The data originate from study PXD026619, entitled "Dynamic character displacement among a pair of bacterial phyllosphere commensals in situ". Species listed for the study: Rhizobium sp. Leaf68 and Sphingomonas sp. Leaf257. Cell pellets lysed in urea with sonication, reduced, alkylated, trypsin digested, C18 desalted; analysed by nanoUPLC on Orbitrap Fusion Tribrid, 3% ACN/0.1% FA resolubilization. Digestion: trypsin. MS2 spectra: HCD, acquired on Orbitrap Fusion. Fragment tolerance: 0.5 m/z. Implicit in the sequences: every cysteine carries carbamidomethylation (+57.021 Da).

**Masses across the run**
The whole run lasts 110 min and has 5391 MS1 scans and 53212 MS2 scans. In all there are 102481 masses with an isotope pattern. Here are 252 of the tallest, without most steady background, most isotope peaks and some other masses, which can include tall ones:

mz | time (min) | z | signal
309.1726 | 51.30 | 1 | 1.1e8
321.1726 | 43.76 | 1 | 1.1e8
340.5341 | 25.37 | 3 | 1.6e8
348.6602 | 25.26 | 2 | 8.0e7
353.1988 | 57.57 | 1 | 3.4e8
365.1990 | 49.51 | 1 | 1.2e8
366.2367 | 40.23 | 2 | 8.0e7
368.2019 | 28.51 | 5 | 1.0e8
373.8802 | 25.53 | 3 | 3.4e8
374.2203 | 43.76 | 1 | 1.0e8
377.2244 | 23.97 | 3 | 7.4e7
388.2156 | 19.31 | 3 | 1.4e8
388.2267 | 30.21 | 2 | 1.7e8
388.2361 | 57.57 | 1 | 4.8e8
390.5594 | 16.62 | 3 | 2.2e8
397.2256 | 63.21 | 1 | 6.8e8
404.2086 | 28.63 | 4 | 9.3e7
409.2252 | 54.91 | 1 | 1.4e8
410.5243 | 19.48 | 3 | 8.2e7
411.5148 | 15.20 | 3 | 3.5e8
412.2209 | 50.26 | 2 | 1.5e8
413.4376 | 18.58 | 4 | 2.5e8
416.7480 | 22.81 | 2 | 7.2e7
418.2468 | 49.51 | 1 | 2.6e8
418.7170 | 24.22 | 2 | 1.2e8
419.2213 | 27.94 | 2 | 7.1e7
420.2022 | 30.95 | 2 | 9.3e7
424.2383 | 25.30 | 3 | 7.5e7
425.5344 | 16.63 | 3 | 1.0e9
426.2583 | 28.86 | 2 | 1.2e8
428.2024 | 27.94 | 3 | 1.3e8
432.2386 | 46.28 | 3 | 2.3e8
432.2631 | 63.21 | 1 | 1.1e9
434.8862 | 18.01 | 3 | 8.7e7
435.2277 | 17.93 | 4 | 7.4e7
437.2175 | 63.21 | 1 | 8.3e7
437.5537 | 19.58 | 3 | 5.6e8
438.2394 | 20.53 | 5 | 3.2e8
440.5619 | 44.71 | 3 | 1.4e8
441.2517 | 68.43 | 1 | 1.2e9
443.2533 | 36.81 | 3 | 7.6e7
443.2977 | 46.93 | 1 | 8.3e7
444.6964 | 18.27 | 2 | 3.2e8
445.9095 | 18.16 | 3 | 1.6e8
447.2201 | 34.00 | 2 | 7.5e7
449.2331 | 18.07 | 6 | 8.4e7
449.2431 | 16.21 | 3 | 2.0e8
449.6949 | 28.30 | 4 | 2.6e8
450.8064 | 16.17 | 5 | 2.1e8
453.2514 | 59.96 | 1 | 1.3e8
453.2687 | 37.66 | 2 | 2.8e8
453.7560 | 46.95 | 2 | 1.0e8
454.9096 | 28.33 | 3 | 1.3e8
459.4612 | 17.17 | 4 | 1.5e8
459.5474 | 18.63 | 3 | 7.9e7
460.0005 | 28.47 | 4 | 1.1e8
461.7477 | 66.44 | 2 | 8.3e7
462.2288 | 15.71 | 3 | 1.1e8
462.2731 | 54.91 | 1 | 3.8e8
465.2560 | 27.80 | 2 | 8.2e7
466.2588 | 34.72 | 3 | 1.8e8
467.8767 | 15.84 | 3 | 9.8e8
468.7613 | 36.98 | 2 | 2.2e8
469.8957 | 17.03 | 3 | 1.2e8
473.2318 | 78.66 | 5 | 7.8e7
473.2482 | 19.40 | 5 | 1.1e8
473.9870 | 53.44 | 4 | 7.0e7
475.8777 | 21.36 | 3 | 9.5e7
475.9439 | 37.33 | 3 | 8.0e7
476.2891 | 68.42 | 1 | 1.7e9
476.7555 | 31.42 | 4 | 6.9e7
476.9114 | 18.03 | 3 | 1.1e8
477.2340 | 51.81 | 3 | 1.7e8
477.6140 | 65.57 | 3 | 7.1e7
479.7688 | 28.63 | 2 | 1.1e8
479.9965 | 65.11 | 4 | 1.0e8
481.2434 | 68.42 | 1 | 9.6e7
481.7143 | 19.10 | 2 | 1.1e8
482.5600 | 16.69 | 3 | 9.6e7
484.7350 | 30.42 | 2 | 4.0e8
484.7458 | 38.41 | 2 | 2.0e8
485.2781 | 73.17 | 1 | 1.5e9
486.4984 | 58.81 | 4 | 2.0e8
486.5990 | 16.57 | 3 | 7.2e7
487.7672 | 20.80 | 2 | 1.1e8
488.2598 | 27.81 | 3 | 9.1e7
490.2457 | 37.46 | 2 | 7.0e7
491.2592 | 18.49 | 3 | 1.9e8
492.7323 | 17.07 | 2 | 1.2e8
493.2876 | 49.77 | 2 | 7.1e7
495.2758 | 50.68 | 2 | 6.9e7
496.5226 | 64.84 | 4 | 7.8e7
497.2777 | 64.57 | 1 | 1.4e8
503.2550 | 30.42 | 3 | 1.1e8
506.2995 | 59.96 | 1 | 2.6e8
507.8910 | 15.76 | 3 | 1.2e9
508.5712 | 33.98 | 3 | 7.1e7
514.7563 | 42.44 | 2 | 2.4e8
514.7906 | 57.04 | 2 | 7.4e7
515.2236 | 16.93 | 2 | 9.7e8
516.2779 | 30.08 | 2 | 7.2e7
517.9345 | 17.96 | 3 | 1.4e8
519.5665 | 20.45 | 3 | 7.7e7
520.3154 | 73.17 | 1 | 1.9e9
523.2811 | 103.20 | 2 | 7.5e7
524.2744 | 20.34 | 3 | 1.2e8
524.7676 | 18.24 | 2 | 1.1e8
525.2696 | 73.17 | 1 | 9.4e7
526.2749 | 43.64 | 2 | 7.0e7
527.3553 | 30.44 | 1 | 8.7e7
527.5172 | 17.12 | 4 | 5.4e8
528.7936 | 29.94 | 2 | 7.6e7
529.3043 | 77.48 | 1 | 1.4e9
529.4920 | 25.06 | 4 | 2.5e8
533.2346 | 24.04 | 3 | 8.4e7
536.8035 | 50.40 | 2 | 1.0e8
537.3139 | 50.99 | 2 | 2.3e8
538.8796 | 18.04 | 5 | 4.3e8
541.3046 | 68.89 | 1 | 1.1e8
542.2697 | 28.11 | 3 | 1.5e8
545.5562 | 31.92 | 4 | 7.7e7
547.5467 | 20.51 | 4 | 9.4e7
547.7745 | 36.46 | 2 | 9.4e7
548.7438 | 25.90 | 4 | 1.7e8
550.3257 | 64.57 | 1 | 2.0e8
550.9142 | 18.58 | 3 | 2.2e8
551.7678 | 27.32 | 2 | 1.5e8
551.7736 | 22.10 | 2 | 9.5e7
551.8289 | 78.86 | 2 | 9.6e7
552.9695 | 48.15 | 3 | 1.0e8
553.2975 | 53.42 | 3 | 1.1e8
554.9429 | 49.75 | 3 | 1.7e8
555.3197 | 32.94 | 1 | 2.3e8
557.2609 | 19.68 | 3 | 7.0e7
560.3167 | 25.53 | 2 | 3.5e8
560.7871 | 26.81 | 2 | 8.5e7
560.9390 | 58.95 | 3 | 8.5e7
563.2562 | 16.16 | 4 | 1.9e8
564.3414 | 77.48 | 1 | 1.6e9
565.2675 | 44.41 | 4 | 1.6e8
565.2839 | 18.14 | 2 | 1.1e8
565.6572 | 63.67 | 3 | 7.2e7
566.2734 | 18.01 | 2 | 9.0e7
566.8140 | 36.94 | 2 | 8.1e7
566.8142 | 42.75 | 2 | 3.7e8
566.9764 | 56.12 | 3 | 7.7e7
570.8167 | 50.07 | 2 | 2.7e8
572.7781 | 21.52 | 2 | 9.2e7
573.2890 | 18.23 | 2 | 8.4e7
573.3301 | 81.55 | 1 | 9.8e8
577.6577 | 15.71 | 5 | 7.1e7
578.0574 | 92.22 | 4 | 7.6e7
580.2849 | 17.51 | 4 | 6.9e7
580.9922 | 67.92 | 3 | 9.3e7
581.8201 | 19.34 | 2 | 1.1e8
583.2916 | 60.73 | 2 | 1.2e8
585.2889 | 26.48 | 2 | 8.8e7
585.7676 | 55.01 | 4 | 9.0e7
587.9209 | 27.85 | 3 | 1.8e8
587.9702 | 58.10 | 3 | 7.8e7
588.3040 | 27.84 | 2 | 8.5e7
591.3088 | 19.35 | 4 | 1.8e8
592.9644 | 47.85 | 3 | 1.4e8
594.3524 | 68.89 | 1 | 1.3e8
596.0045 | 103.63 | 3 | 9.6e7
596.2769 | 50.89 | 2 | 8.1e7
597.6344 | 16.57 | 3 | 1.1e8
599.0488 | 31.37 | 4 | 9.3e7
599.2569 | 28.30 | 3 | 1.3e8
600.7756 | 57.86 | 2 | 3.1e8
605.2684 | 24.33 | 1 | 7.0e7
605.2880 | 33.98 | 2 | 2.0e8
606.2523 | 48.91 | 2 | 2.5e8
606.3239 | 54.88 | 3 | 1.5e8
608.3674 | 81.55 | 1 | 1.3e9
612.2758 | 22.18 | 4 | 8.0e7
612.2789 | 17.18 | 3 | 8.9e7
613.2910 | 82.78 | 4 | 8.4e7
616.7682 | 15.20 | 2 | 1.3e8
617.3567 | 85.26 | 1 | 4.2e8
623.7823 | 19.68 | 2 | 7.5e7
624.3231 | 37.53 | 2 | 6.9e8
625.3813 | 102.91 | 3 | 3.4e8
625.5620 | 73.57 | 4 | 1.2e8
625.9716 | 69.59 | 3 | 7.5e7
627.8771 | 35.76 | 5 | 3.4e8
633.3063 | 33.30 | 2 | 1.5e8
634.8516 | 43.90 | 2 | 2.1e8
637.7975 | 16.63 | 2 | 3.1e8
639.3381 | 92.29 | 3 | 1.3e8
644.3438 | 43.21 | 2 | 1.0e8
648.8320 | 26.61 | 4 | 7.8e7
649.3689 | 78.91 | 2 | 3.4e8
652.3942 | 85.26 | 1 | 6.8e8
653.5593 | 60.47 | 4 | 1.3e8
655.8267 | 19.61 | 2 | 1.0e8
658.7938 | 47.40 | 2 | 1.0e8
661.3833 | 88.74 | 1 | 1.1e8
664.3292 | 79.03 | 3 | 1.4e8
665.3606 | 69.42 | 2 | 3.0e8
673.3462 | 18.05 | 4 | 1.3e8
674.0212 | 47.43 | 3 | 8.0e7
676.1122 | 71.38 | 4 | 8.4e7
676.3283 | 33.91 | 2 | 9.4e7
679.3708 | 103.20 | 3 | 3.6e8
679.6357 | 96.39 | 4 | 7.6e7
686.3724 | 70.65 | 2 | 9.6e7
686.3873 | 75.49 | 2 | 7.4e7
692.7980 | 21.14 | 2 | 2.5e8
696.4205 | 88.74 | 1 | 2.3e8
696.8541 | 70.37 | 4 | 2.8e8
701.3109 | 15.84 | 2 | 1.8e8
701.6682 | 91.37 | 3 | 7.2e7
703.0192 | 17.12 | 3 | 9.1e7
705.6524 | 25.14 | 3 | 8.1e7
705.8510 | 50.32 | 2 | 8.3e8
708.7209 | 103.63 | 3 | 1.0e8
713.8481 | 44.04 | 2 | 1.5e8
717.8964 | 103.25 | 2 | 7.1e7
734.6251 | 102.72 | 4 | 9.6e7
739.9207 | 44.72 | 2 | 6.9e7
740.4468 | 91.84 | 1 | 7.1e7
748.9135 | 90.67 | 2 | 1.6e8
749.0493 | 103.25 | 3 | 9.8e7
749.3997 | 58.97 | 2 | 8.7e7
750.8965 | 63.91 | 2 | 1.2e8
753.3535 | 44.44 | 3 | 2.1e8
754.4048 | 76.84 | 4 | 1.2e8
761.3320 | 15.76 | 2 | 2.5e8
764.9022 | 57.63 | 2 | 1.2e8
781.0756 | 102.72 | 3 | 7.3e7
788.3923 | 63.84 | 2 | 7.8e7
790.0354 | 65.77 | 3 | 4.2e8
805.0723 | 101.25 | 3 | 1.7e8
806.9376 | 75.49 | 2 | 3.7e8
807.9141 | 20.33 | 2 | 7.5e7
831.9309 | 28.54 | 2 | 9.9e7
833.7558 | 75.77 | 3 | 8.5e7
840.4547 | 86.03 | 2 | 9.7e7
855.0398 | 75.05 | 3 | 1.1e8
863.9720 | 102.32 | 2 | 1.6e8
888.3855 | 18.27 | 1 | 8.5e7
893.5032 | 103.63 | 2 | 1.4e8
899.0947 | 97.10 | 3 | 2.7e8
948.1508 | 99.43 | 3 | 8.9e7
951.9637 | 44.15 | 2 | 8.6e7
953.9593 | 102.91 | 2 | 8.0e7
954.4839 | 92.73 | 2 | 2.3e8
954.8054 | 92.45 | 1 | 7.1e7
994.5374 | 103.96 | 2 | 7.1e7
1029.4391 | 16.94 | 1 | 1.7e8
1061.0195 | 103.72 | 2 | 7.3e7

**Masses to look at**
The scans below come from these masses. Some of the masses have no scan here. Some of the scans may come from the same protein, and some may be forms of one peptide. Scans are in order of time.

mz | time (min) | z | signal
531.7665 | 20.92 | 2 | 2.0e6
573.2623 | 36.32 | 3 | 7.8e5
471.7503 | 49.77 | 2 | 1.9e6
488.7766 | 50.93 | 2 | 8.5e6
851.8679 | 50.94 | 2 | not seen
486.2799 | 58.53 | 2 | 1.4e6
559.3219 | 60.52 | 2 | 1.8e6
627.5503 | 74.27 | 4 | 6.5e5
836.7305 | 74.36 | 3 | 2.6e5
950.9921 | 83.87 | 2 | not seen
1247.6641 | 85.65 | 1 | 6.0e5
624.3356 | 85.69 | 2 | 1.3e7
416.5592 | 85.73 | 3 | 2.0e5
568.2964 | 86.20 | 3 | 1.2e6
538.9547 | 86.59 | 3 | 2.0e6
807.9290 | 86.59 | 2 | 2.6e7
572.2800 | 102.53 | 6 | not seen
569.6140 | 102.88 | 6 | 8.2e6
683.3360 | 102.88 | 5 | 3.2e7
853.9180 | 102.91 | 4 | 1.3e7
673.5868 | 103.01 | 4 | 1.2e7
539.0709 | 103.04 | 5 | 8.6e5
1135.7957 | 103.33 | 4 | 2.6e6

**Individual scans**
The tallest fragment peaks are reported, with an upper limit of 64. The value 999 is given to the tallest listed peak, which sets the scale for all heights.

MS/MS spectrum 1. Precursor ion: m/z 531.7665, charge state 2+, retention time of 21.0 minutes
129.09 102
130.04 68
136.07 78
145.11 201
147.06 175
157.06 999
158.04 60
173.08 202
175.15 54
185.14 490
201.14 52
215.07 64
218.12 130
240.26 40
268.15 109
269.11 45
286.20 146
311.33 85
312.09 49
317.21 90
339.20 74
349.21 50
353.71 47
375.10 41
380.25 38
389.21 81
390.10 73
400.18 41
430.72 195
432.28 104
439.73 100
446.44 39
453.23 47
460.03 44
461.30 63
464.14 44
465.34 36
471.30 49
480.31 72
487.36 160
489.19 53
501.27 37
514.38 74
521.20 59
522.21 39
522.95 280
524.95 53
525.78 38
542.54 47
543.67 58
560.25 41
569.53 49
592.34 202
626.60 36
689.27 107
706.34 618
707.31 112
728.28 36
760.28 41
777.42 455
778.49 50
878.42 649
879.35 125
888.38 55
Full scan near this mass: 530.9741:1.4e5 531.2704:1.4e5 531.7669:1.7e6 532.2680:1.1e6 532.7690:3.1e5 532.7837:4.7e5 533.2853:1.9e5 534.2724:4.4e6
Interpreted peaks: y1+ +K (147.06), y2+ +A (218.12), y3+ +V (317.21), y4+ +D (432.28), y5+ +C (592.34), y6+ +N (706.34), y6++ (353.71), y7+ +A (777.42), y7++ (389.21), y8+ +T (878.42), y8++ (439.73), b2+ +AL (185.14), b3+ +T (286.20), b5+ +AN (471.30), y1-H2O+ (129.09), y2-NH3+ (201.14), y6-NH3+ (689.27), y8-H2O++ (430.72), y9-H2O++ (487.36), b3-H2O+ (268.15), b4-H2O+ (339.20), b5-H2O+ (453.23), b7-H2O+ (728.28), a2+ (157.06), prec-H2O++ (522.95), y6+ 13C (707.31), y7+ 13C (778.49), y8+ 13C (879.35)
Putative peptide: ALTANCDVAK (99%)

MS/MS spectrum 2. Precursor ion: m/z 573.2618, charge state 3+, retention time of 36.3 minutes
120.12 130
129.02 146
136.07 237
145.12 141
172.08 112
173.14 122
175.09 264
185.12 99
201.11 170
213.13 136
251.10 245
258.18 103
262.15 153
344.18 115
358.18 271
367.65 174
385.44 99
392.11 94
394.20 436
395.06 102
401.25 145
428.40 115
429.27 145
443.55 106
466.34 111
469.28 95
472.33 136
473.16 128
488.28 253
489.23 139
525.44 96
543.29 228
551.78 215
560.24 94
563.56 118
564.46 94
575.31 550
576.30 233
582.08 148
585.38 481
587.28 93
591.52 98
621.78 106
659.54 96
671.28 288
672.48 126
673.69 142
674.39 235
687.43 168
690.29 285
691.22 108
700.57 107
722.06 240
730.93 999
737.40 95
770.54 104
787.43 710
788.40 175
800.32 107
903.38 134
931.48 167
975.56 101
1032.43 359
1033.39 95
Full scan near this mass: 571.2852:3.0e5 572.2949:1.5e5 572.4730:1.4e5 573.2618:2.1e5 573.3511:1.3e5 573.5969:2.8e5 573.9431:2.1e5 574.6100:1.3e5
Interpreted peaks: y1+ +R (175.09), y4+ +GQQ (488.28), y5+ +S (575.31), y6+ +D (690.29), y7+ +P (787.43), y7++ (394.20), y9+ +GM (975.56), y10+ +G (1032.43), y11++ +H (585.38), y13++ +GF (687.43), y14++ +S (730.93), b2+ +SG (145.12), b3+ +I (258.18), b9+ (800.32), b10+ +M (931.48), b10++ (466.34), immonium F (120.12), y5+ 13C (576.30), y6+ 13C (691.22), y7+ 13C (788.40), y10+ 13C (1033.39)
Putative peptide: SGISGFHGGMPDSGQQR (99%)

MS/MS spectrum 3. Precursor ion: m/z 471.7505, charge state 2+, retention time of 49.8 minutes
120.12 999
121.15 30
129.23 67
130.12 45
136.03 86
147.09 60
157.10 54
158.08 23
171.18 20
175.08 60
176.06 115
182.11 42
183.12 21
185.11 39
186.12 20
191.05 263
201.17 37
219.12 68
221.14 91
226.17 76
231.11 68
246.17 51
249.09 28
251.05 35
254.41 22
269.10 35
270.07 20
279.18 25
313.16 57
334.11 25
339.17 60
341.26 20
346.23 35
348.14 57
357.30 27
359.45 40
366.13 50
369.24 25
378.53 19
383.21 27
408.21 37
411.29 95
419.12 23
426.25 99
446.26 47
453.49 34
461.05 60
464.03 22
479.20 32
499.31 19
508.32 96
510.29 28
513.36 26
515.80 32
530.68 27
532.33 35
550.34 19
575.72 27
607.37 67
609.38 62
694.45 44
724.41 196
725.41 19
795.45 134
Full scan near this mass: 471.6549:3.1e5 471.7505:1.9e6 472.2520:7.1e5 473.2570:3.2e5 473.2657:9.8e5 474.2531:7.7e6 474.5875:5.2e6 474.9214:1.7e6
Interpreted peaks: y1+ +K (147.09), y2+ +V (246.17), y4+ +SL (446.26), y5+ +Y (609.38), y6+ +D (724.41), y7+ +A (795.45), b2+ +FA (219.12), b3+ +D (334.11), y3-H2O+ (341.26), b2-H2O+ (201.17), b4-H2O+ (479.20), a2+ (191.05), immonium Y (136.03), y6+ 13C (725.41)
Putative peptide: FADYSLVK (99%)

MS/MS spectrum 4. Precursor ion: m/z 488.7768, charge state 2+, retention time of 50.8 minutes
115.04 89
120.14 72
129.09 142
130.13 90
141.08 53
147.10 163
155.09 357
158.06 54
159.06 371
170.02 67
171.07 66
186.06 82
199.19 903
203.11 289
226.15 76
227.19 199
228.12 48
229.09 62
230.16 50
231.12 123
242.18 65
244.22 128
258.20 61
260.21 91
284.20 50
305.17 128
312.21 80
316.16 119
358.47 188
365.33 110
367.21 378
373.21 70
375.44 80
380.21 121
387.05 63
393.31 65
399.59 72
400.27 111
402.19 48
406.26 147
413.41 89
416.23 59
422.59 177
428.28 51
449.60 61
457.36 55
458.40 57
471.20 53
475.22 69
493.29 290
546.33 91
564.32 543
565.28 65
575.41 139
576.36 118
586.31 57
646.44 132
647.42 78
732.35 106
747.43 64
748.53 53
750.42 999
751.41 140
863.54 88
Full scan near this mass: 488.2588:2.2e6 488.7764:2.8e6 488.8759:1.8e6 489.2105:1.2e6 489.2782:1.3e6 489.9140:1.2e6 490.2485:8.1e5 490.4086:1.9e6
Interpreted peaks: y1+ +K (147.10), y3+ +GT (305.17), y4+ +T (406.26), y5+ +S (493.29), y6+ +A (564.32), y7+ +W (750.42), y8+ +L (863.54), b2+ +LL (227.19), b3+ +W (413.41), y1-H2O+ (129.09), y2-NH3+ (231.12), y5-H2O+ (475.22), y6-H2O+ (546.33), y7-H2O+ (732.35), a2+ (199.19), immonium W (159.06), y6+ 13C (565.28), y7+ 13C (751.41)
Putative peptide: LLWASTGTK (99%)

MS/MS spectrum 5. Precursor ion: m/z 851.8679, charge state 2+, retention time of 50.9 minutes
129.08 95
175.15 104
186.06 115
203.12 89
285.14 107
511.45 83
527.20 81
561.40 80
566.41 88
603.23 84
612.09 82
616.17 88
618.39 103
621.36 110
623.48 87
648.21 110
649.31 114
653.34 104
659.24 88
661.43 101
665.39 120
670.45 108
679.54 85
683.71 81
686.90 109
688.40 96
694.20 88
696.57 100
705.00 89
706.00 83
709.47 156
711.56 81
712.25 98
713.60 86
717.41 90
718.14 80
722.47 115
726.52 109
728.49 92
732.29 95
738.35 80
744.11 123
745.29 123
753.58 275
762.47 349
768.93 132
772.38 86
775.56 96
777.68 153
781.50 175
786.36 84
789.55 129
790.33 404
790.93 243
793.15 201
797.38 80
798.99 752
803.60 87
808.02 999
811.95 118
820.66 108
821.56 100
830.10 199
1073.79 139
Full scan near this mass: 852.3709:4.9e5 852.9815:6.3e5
Interpreted peaks: no assignments
Putative peptide: none found

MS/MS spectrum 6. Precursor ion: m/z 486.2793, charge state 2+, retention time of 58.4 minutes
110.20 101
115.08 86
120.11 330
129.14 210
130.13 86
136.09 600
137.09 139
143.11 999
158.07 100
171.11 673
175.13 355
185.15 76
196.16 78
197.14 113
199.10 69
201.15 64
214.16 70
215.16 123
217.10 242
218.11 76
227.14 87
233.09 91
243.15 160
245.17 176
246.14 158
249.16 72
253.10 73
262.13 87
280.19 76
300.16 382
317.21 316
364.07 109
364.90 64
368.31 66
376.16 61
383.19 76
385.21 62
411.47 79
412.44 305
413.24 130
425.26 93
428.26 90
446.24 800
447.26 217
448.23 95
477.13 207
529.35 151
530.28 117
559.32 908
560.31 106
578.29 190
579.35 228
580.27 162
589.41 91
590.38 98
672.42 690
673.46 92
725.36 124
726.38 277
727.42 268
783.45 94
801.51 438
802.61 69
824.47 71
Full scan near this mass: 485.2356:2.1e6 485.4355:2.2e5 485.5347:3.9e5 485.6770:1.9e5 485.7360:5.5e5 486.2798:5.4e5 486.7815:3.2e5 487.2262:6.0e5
Interpreted peaks: y1+ +R (175.13), y2+ +A (246.14), y3+ +A (317.21), y4+ +E (446.24), y5+ +I (559.32), y5++ (280.19), y6+ +L (672.42), y7+ +E (801.51), b2+ +GL (171.11), b3+ +E (300.16), b7+ (726.38), y1-NH3+ (158.07), y4-H2O+ (428.26), y7-H2O+ (783.45), a2+ (143.11), a4+ (385.21), y4+ 13C (447.26), y5+ 13C (560.31), y6+ 13C (673.46), y7+ 13C (802.61)
Putative peptide: GLELIEAAR (99%)

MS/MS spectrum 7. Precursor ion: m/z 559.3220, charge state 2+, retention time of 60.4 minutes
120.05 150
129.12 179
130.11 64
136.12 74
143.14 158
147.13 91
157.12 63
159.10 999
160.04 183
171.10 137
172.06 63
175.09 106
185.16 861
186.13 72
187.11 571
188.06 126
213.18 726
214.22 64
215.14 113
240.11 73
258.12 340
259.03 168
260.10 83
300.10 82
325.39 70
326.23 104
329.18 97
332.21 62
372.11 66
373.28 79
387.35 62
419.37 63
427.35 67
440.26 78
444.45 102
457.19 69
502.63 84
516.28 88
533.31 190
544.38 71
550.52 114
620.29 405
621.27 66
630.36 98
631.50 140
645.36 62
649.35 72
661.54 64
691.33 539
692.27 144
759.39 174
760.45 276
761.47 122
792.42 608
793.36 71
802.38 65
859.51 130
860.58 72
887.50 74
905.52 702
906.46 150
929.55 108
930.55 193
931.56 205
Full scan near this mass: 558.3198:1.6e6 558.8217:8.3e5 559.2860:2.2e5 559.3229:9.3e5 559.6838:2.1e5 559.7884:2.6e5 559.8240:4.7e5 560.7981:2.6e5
Interpreted peaks: y1+ +R (175.09), y3+ +PF (419.37), y5+ +GG (533.31), y6+ +S (620.29), y7+ +A (691.33), y8+ +T (792.42), y9+ +L (905.52), b2+ +IV (213.18), b3+ +L (326.23), b4+ +T (427.35), y1-H2O+ (157.12), y5-NH3+ (516.28), y9-H2O+ (887.50), y9-H2O++ (444.45), a2+ (185.16), prec-H2O++ (550.52), immonium F (120.05), y6+ 13C (621.27), y7+ 13C (692.27), y8+ 13C (793.36), y9+ 13C (906.46)
Putative peptide: IVLTASGGPFR (99%)

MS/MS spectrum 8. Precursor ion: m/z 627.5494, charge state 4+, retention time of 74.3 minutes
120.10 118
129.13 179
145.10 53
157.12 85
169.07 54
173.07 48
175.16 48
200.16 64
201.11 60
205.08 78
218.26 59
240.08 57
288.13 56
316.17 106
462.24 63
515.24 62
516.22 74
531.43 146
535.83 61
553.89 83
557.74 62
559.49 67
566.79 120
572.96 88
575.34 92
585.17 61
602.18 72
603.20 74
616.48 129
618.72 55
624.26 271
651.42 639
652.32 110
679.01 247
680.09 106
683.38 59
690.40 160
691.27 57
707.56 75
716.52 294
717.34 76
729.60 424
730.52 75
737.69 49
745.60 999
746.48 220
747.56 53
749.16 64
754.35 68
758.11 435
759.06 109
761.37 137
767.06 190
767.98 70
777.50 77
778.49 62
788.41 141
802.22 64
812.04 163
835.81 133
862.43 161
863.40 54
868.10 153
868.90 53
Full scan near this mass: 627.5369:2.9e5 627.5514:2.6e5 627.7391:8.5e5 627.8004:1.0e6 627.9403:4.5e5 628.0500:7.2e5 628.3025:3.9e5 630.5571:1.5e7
Interpreted peaks: y2+ +AK (218.26), y4+ +DE (462.24), y5+ +I (575.34), y6+ +D (690.40), y7+ +A (761.37), y8+ +T (862.43), y16++ (835.81), b10++ (566.79), b11++ +V (616.48), b12++ +A (651.42), b13++ +E (716.52), b14++ +T (767.06), y1-H2O+ (129.13), y2-H2O+ (200.16), a2+ (205.08), immonium F (120.10), y6+ 13C (691.27), y8+ 13C (863.40)
Putative peptide: TMDAFRDHGTVAETLTADIDEAK (99%)

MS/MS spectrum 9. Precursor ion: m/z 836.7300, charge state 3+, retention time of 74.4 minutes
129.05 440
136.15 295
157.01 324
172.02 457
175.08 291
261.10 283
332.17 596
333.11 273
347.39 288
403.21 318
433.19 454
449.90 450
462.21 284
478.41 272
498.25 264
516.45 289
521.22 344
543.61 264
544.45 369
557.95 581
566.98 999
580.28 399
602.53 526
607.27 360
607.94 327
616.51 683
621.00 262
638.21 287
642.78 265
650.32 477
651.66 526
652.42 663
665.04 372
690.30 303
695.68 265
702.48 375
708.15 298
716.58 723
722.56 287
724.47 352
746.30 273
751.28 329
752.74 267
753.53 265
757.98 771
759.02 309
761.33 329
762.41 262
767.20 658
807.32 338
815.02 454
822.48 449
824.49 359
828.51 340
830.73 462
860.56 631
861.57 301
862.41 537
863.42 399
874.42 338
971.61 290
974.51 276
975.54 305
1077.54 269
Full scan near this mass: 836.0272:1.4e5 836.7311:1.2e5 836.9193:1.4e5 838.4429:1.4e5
Interpreted peaks: y3+ +EAK (347.39), y4+ +D (462.21), y6+ +DI (690.30), y7+ +A (761.33), y8+ +T (862.41), y9+ +L (975.54), y18++ (971.61), b6+ (722.56), b8+ +DH (974.51), b9++ +G (516.45), b10++ +T (566.98), b11++ +V (616.51), b12++ +A (651.66), b13++ +E (716.58), y1-H2O+ (129.05), b12-H2O++ (642.78), b14++ or y15++ (767.20), prec-H2O+++ (830.73)
Putative peptide: TMDAFRDHGTVAETLTADIDEAK picked at isotope +1 (99%)

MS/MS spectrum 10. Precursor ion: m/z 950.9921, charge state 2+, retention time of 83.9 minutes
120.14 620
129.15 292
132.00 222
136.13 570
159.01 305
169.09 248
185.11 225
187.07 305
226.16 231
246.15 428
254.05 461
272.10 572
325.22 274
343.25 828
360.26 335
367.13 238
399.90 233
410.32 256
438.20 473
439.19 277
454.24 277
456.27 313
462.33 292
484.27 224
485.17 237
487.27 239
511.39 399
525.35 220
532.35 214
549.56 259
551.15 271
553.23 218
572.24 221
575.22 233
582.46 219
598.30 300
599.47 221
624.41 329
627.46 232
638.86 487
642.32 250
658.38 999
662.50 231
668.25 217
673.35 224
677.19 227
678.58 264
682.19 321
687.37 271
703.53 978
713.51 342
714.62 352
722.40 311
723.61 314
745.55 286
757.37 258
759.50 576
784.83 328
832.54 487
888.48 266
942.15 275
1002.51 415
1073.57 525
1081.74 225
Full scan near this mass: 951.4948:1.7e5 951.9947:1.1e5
Interpreted peaks: y2+ +AR (246.15), y4+ +TD (462.33), y6+ +PV (658.38), y7+ +T (759.50), y8+ +E (888.48), y9+ +N (1002.51), y10+ +A (1073.57), y13++ +WSV (723.61), b3+ +ASI (272.10), b4+ +A (343.25), b5+ +I (456.27), b6+ +W (642.32), b4-H2O+ (325.22), b5-H2O+ (438.20), b6-H2O+ (624.41), prec-H2O++ (942.15)
Putative peptide: ASIAIWSVANETPVTDAR (99%)

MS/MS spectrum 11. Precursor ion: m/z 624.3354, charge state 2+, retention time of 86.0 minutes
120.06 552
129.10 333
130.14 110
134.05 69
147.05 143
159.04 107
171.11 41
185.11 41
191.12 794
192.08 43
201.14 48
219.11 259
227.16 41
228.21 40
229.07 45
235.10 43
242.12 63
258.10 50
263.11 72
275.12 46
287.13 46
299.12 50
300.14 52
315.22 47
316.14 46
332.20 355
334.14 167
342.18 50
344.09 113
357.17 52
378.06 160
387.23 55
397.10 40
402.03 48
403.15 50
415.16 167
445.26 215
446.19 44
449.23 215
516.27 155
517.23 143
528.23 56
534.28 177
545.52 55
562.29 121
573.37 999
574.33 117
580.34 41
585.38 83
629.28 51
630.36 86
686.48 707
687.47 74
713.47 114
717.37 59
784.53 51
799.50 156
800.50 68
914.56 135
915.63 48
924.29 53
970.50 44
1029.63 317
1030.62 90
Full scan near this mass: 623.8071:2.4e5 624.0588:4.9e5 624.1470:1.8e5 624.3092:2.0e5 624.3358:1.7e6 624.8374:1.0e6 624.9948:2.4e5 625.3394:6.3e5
Interpreted peaks: y1+ +K (147.05), y2+ +Q (275.12), y3+ +G (332.20), y4+ +I (445.26), y5+ +A (516.27), y6+ +G (573.37), y6++ (287.13), y7+ +L (686.48), y8+ +L (799.50), y9+ +D (914.56), y10+ +D (1029.63), b2+ +AF (219.11), b3+ +D (334.14), b4+ +D (449.23), b5+ +L (562.29), y1-H2O+ (129.10), y2-NH3+ (258.10), y3-NH3+ (315.22), b2-H2O+ (201.14), a2+ (191.12), a5+ (534.28), immonium F (120.06), y4+ 13C (446.19), y6+ 13C (574.33), y7+ 13C (687.47), y8+ 13C (800.50), y9+ 13C (915.63), y10+ 13C (1030.62)
Putative peptide: AFDDLLGAIGQK (99%)

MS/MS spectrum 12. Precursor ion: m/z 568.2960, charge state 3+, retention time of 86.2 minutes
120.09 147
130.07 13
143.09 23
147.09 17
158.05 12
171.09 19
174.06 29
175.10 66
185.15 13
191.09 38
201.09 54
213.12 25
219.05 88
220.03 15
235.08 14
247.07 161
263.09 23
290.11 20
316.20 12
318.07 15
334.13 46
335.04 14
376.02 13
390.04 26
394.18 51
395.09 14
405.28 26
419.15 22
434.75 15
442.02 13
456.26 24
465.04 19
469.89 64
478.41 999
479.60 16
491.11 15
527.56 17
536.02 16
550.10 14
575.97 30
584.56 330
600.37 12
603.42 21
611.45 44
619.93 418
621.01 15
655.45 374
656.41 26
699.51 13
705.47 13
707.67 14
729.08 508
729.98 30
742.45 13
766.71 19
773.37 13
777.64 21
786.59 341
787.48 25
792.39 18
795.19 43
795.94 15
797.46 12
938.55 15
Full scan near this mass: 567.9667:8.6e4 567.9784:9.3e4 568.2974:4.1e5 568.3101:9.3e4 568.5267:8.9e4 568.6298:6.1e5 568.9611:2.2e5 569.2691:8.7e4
Interpreted peaks: y1+ +R (175.10), y4+ +PAL (456.26), y5+ +F (603.42), y8++ +PVR (478.41), y10++ +PD (584.56), y10+++ (390.04), y11++ +A (619.93), y12++ +A (655.45), y13++ +F (729.08), y14++ +D (786.59), b2+ +MD (247.07), b3+ +F (394.18), a2+ (219.05), immonium F (120.09), b3+ 13C (395.09)
Putative peptide: MDFAAPDPVRFPALR (99%)

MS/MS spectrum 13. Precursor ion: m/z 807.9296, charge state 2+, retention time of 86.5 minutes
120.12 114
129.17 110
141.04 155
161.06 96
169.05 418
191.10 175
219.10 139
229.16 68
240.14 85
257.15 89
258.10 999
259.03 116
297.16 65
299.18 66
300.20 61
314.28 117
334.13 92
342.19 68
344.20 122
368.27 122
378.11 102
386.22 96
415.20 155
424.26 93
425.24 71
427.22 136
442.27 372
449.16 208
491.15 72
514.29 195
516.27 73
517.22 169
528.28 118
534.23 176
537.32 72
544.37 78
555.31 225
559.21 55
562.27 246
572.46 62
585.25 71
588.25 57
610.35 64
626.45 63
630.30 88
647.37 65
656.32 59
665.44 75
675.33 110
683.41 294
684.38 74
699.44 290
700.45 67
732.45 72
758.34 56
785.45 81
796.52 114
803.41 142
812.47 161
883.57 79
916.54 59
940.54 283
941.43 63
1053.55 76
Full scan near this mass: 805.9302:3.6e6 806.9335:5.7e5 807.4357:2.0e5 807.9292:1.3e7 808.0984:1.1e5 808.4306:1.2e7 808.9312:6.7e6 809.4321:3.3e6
Against scan 11, this peptide measures about 367.19 Da heavier. Recurring here: scan 11's b2+, b3+, b4+ and b5+. Moved by the same mass: that scan's y1+ to 514.29 (y5+ here), y3+ to 699.44 (y7+ here), y4+ to 812.47 (y8+ here), y5+ to 883.57 (y9+ here), y6+ to 940.54 (y10+ here).
Interpreted peaks: y2+ +AA (161.06), y3+ +P (258.10), y4+ +Q (386.22), y5+ +K (514.29), y7+ +GQ (699.44), y8+ +I (812.47), y9+ +A (883.57), y9++ (442.27), y10+ +G (940.54), y11+ +L (1053.55), b2+ +AF (219.10), b3+ +D (334.13), b4+ +D (449.16), b5+ +L (562.27), b6+ +L (675.33), b7+ +G (732.45), b8+ +A (803.41), b9+ +I (916.54), y3-H2O+ (240.14), y4-H2O+ (368.27), b5-H2O+ (544.37), b8-H2O+ (785.45), a2+ (191.10), a5+ (534.23), a6+ (647.37), immonium F (120.12), y7+ 13C (700.45), y10+ 13C (941.43)
Putative peptide: AFDDLLGAIGQKQPAA (99%)

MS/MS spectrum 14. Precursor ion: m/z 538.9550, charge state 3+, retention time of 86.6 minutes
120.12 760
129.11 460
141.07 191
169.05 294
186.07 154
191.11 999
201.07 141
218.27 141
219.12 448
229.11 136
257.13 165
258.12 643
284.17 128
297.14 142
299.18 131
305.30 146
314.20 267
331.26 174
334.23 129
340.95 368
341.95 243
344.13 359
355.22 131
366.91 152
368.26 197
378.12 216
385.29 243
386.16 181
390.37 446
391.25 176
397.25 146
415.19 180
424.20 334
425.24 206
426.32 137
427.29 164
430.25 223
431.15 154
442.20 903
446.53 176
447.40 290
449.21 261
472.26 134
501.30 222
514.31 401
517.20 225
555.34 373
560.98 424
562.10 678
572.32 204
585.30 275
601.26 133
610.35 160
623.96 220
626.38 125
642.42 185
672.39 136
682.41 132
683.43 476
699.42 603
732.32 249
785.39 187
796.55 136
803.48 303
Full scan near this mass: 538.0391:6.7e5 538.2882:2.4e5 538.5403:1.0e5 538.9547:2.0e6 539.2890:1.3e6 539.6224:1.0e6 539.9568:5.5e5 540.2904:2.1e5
The same neutral mass as scan 13, at another charge and at about the same time. The peaks in common include that scan's b3+, b4+, b7+, b8+, y3+, y5+, y7+ and y9++.
Interpreted peaks: y3+ +PAA (258.12), y5+ +KQ (514.31), y6+ +Q (642.42), y7+ +G (699.42), y9++ +AI (442.20), b2+ +AF (219.12), b3+ +D (334.23), b4+ +D (449.21), b7+ +LLG (732.32), b8+ +A (803.48), y7-NH3+ (682.41), b2-H2O+ (201.07), b8-H2O+ (785.39), a2+ (191.11), immonium F (120.12)
Putative peptide: AFDDLLGAIGQKQPAA (99%)

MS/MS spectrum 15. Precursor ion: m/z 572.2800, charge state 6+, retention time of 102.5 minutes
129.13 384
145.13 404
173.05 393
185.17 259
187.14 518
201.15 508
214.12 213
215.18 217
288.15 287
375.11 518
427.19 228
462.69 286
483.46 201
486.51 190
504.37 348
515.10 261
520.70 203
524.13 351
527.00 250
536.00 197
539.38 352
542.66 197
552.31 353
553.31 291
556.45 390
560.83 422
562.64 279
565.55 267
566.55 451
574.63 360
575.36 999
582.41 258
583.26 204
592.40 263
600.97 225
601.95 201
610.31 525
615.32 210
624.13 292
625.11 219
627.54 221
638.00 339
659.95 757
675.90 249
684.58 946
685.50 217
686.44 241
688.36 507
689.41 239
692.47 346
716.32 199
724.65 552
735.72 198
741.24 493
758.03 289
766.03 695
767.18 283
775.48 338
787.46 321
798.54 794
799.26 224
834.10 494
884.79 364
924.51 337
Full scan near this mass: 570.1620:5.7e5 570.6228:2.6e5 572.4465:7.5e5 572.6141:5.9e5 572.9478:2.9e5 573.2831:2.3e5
Interpreted peaks: y3+ +AER (375.11), y4+ +E (504.37), y5+ +A (575.36), y5++ (288.15), y6+ +L (688.36), y7+ +V (787.46), y8+ +H (924.51), y9++ +K (527.00), y10++ +A (562.64), y12++ +DE (684.58), y14++ +DI (798.54), y15++ +A (834.10), y15+++ (556.45), y16++ +T (884.79), b7++ (427.19), b12++ (659.95), b13++ +E (724.65), b5+ or b16-H2O+++ (582.41), y6+ 13C (689.41)
Putative peptide: TM[Oxidation]DAFRDHGTVAETLTADIDEAKHVLAEAER (99%)

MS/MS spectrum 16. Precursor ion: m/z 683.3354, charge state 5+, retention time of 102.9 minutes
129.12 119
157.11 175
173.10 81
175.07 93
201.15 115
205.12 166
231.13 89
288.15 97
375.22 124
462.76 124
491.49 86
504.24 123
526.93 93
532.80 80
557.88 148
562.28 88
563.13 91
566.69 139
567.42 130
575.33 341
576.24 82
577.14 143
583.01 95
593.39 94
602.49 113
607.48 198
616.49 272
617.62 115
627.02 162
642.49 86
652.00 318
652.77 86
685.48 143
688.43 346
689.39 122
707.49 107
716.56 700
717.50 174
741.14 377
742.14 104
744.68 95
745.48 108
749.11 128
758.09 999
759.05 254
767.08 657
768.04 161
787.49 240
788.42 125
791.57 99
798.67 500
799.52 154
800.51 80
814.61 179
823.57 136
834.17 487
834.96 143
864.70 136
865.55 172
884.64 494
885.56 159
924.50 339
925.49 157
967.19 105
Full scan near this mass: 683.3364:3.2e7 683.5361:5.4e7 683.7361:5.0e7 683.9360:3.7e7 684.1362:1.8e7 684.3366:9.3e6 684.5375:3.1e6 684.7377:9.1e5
Against scan 15, this peptide measures about 16.00 Da lighter. Shared peaks include that scan's y4+, y5+, y6+, y7+, y8+, y14++, y15++ and y16++. Shifted by that mass, divided by the ion's charge: that scan's b12++ to 652.00, b13++ to 716.56.
Interpreted peaks: y1+ +R (175.07), y3+ +AE (375.22), y4+ +E (504.24), y5+ +A (575.33), y6+ +L (688.43), y7+ +V (787.49), y8+ +H (924.50), y11++ +EAK (627.02), y13++ +ID (741.14), y14++ +D (798.67), y15++ +A (834.17), y16++ +T (884.64), b11++ (616.49), b12++ +A (652.00), b13++ +E (716.56), b14++ +T (767.08), b15++ +L (823.57), b18++ +TAD (967.19), y1-H2O+ (157.11), b15-H2O++ (814.61), a2+ (205.12), y5+ 13C (576.24), y6+ 13C (689.39), y7+ 13C (788.42), y8+ 13C (925.49)
Putative peptide: TMDAFRDHGTVAETLTADIDEAKHVLAEAER (99%)

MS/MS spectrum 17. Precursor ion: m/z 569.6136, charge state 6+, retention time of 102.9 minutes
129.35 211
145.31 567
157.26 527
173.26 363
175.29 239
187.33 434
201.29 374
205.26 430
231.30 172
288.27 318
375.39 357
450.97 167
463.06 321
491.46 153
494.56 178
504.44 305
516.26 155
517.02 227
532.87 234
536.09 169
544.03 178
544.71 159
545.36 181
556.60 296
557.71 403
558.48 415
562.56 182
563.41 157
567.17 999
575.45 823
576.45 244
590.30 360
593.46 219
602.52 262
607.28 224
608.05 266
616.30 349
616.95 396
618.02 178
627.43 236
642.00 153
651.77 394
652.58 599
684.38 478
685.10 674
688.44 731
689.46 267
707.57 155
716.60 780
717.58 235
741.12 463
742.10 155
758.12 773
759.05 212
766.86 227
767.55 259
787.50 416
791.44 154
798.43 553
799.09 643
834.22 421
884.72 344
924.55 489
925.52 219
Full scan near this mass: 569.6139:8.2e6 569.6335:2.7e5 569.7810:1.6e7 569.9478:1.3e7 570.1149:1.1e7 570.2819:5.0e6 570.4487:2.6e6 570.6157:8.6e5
The same neutral mass as scan 16, in a different charge state and at about the same time. Recurring here: that scan's y4+, y5+, y6+, y7+, y8+, y13++, y15++ and y16++.
Interpreted peaks: y1+ +R (175.29), y3+ +AE (375.39), y4+ +E (504.44), y5+ +A (575.45), y6+ +L (688.44), y7+ +V (787.50), y8+ +H (924.55), y10++ +AK (562.56), y13++ +IDE (741.12), y15++ +AD (834.22), y15+++ (556.60), y16++ +T (884.72), y16+++ (590.30), b9++ (516.26), b11++ +TV (616.30), b12++ +A (651.77), b13++ +E (716.60), b14++ +T (766.86), y1-H2O+ (157.26), a2+ (205.26), y5+ 13C (576.45), y6+ 13C (689.46), y8+ 13C (925.52)
Putative peptide: TMDAFRDHGTVAETLTADIDEAKHVLAEAER (99%)

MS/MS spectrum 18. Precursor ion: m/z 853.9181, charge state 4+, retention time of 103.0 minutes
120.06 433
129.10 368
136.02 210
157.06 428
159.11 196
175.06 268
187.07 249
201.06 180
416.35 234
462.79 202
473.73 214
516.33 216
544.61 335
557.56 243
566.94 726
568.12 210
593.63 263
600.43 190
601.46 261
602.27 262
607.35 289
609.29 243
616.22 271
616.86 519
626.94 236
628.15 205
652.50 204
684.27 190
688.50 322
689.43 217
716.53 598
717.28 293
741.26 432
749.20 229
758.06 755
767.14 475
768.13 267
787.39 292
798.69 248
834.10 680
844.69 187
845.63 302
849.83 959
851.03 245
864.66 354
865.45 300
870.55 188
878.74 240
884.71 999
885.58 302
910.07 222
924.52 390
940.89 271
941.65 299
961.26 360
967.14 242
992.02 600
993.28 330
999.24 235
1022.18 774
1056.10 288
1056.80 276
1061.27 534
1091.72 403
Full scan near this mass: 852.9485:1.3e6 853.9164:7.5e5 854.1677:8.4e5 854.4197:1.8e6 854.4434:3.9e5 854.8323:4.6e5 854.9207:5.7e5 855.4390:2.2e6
The same neutral mass as scan 16, in a different charge state and at about the same time. Recurring here: that scan's y1+, y6+, y7+, y8+, y11++, y14++, y15++ and y16++.
Interpreted peaks: y1+ +R (175.06), y6+ (688.50), y7+ +V (787.39), y8+ +H (924.52), y8++ (462.79), y11++ +EAK (626.94), y14++ +DID (798.69), y15++ +A (834.10), y16++ +T (884.71), y19++ +ETL (1056.10), y20++ +A (1091.72), y29+++ (1061.27), b9++ (516.33), b10++ +T (566.94), b11++ +V (616.22), b13++ +AE (716.53), b14++ +T (767.14), b18++ (967.14), y1-H2O+ (157.06), immonium F (120.06)
Putative peptide: TMDAFRDHGTVAETLTADIDEAKHVLAEAER (99%)

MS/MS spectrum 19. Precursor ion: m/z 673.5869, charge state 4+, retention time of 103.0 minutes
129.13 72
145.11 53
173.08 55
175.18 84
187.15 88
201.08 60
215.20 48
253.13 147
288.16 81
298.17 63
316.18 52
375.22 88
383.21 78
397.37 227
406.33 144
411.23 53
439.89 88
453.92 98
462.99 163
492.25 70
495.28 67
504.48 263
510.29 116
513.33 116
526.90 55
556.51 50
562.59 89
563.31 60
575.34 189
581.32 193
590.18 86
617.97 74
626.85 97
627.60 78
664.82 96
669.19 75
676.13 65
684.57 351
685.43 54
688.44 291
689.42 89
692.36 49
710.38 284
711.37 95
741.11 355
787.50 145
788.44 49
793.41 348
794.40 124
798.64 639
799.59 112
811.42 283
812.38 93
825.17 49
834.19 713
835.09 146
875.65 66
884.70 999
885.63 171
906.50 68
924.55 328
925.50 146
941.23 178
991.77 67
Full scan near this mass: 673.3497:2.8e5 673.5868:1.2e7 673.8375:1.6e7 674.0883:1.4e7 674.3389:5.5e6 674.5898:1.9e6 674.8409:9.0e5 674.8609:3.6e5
Relative to scan 17, this peptide measures about 721.32 Da lighter. Shared peaks include scan 17's y1+, y3+, y5+, y6+, y7+, y10++, y13++ and y15++. Moved by the same mass, divided by the ion's charge: scan 17's b14++ to 406.33 (b8++ here).
Interpreted peaks: y1+ +R (175.18), y3+ +AE (375.22), y5+ +AE (575.34), y5++ (288.16), y6+ +L (688.44), y7+ +V (787.50), y10++ +AKH (562.59), y11++ +E (626.85), y12++ +D (684.57), y13++ +I (741.11), y14++ +D (798.64), y15++ +A (834.19), y17++ +LT (941.23), y18++ +T (991.77), b2+ +DH (253.13), b4+ +GT (411.23), b5+ +V (510.29), b6+ +A (581.32), b7+ +E (710.38), b8+ +T (811.42), b8++ (406.33), b10++ +LT (513.33), b5-H2O+ (492.25), b6-H2O+ (563.31), b7-H2O+ (692.36), b8-H2O+ (793.41), a4+ (383.21), b9++ or y8++ (462.99), y16+++ or b17+++ (590.18), y16++ or b17++ (884.70), y8+ or b9+ (924.55), y6+ 13C (689.42), b7+ 13C (711.37), y7+ 13C (788.44), b8-H2O+ 13C (794.40), b8+ 13C (812.38)
Putative peptide: DHGTVAETLTADIDEAKHVLAEAER (99%)

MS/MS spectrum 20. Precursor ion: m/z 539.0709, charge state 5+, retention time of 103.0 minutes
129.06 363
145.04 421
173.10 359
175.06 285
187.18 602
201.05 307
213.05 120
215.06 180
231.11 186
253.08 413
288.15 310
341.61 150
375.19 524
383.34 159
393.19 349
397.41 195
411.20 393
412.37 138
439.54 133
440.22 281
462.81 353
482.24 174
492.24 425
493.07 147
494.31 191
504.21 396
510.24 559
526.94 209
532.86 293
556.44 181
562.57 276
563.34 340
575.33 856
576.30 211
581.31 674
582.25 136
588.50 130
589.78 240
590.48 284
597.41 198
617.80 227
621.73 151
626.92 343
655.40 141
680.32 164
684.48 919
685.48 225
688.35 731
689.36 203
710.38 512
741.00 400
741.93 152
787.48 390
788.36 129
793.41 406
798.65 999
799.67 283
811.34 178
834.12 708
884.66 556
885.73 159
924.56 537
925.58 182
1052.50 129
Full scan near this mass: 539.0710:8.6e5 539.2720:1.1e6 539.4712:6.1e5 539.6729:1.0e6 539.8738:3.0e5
The same neutral mass as scan 19, at another charge and at about the same time. Recurring here: that scan's y6+, y7+, y10++, y11++, y12++, y13++, y14++ and y15++.
Interpreted peaks: y1+ +R (175.06), y3+ +AE (375.19), y4+ +E (504.21), y5+ +A (575.33), y5++ (288.15), y6+ +L (688.35), y7+ +V (787.48), y8+ +H (924.56), y9+ +K (1052.50), y10++ +A (562.57), y11++ +E (626.92), y12++ +D (684.48), y13++ +I (741.00), y13+++ (494.31), y14++ +D (798.65), y14+++ (532.86), y15++ +A (834.12), y15+++ (556.44), b2+ +DH (253.08), b4+ +GT (411.20), b5+ +V (510.24), b6+ +A (581.31), b7+ +E (710.38), b8+ +T (811.34), b4-H2O+ (393.19), b5-H2O+ (492.24), b6-H2O+ (563.34), b8-H2O+ (793.41), b12-H2O++ (597.41), a5+ (482.24), b9++ or y8++ (462.81), y9++ or y14-H2O+++ (526.94), y16++ or b17++ (884.66), b4+ 13C (412.37), b5-H2O+ 13C (493.07), y5+ 13C (576.30), b6+ 13C (582.25), y6+ 13C (689.36), y7+ 13C (788.36), y8+ 13C (925.58)
Putative peptide: DHGTVAETLTADIDEAKHVLAEAER (99%)

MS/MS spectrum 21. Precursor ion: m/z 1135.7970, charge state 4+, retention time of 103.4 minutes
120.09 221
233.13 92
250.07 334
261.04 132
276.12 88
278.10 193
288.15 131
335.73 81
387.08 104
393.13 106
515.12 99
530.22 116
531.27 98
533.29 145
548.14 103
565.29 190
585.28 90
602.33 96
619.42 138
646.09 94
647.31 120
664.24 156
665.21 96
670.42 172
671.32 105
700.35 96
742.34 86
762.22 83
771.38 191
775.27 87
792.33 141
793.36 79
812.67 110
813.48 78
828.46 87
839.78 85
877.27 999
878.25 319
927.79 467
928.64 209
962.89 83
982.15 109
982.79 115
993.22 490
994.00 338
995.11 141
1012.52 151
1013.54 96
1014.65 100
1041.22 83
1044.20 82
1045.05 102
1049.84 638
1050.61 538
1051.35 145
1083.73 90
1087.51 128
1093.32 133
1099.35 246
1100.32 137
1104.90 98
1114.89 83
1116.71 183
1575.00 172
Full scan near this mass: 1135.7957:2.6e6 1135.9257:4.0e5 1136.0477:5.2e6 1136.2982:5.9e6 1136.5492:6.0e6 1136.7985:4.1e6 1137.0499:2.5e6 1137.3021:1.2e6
Interpreted peaks: no assignments
Putative peptide: no reliable match

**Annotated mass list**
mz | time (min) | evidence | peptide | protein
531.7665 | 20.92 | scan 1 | ALTANCDVAK | dxr
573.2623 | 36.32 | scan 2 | SGISGFHGGMPDSGQQR | Beta-glucuronidase (A0ABU5LQK8)
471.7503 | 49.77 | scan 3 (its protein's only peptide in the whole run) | FADYSLVK | histidine kinase (A0ABU5LR29) (rests on one peptide)
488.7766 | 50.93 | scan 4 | LLWASTGTK | tal
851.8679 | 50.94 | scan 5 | not assigned | -
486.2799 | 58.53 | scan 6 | GLELIEAAR | dxr
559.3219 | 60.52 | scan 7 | IVLTASGGPFR | dxr
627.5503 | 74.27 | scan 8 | TMDAFRDHGTVAETLTADIDEAK | tal
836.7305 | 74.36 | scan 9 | TMDAFRDHGTVAETLTADIDEAK picked at isotope +1 | tal
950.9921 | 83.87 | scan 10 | ASIAIWSVANETPVTDAR | Beta-glucuronidase (A0ABU5LQK8)
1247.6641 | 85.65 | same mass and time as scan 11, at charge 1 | AFDDLLGAIGQK | tal
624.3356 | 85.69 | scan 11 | AFDDLLGAIGQK | tal
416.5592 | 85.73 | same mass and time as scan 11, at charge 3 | AFDDLLGAIGQK | tal
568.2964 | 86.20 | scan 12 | MDFAAPDPVRFPALR | dxr
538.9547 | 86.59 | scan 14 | AFDDLLGAIGQKQPAA | tal
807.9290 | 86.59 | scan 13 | AFDDLLGAIGQKQPAA | tal
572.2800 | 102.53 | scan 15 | TM[Oxidation]DAFRDHGTVAETLTADIDEAKHVLAEAER | tal
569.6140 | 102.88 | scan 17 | TMDAFRDHGTVAETLTADIDEAKHVLAEAER | tal
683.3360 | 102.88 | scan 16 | TMDAFRDHGTVAETLTADIDEAKHVLAEAER | tal
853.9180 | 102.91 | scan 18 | TMDAFRDHGTVAETLTADIDEAKHVLAEAER | tal
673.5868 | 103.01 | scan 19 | DHGTVAETLTADIDEAKHVLAEAER | tal
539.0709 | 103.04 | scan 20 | DHGTVAETLTADIDEAKHVLAEAER | tal
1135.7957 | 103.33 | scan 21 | not assigned | -

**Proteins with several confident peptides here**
- Scans 1, 6, 7 and 12: 4 peptides of 1-deoxy-D-xylulose 5-phosphate reductoisomerase (dxr, A0A147J014, Sphingomonas sanguinis). These scans cover residues 32-41, 168-178, 216-224 and 292-306 of its 385 residues.
- Scans 2 and 10: 2 peptides of Beta-glucuronidase (N4G62_09240, A0ABU5LQK8, Sphingomonas sanguinis). These scans cover residues 46-62 and 415-432 of its 611 residues.
- Scans 4, 8, 9, 11, 13, 14, 15, 16, 17, 18, 19 and 20: 6 peptides of Transaldolase (tal, A0ABU5LTT1, Sphingomonas sanguinis). These scans cover residues 271-279, 305-335 and 358-373 of its 373 residues.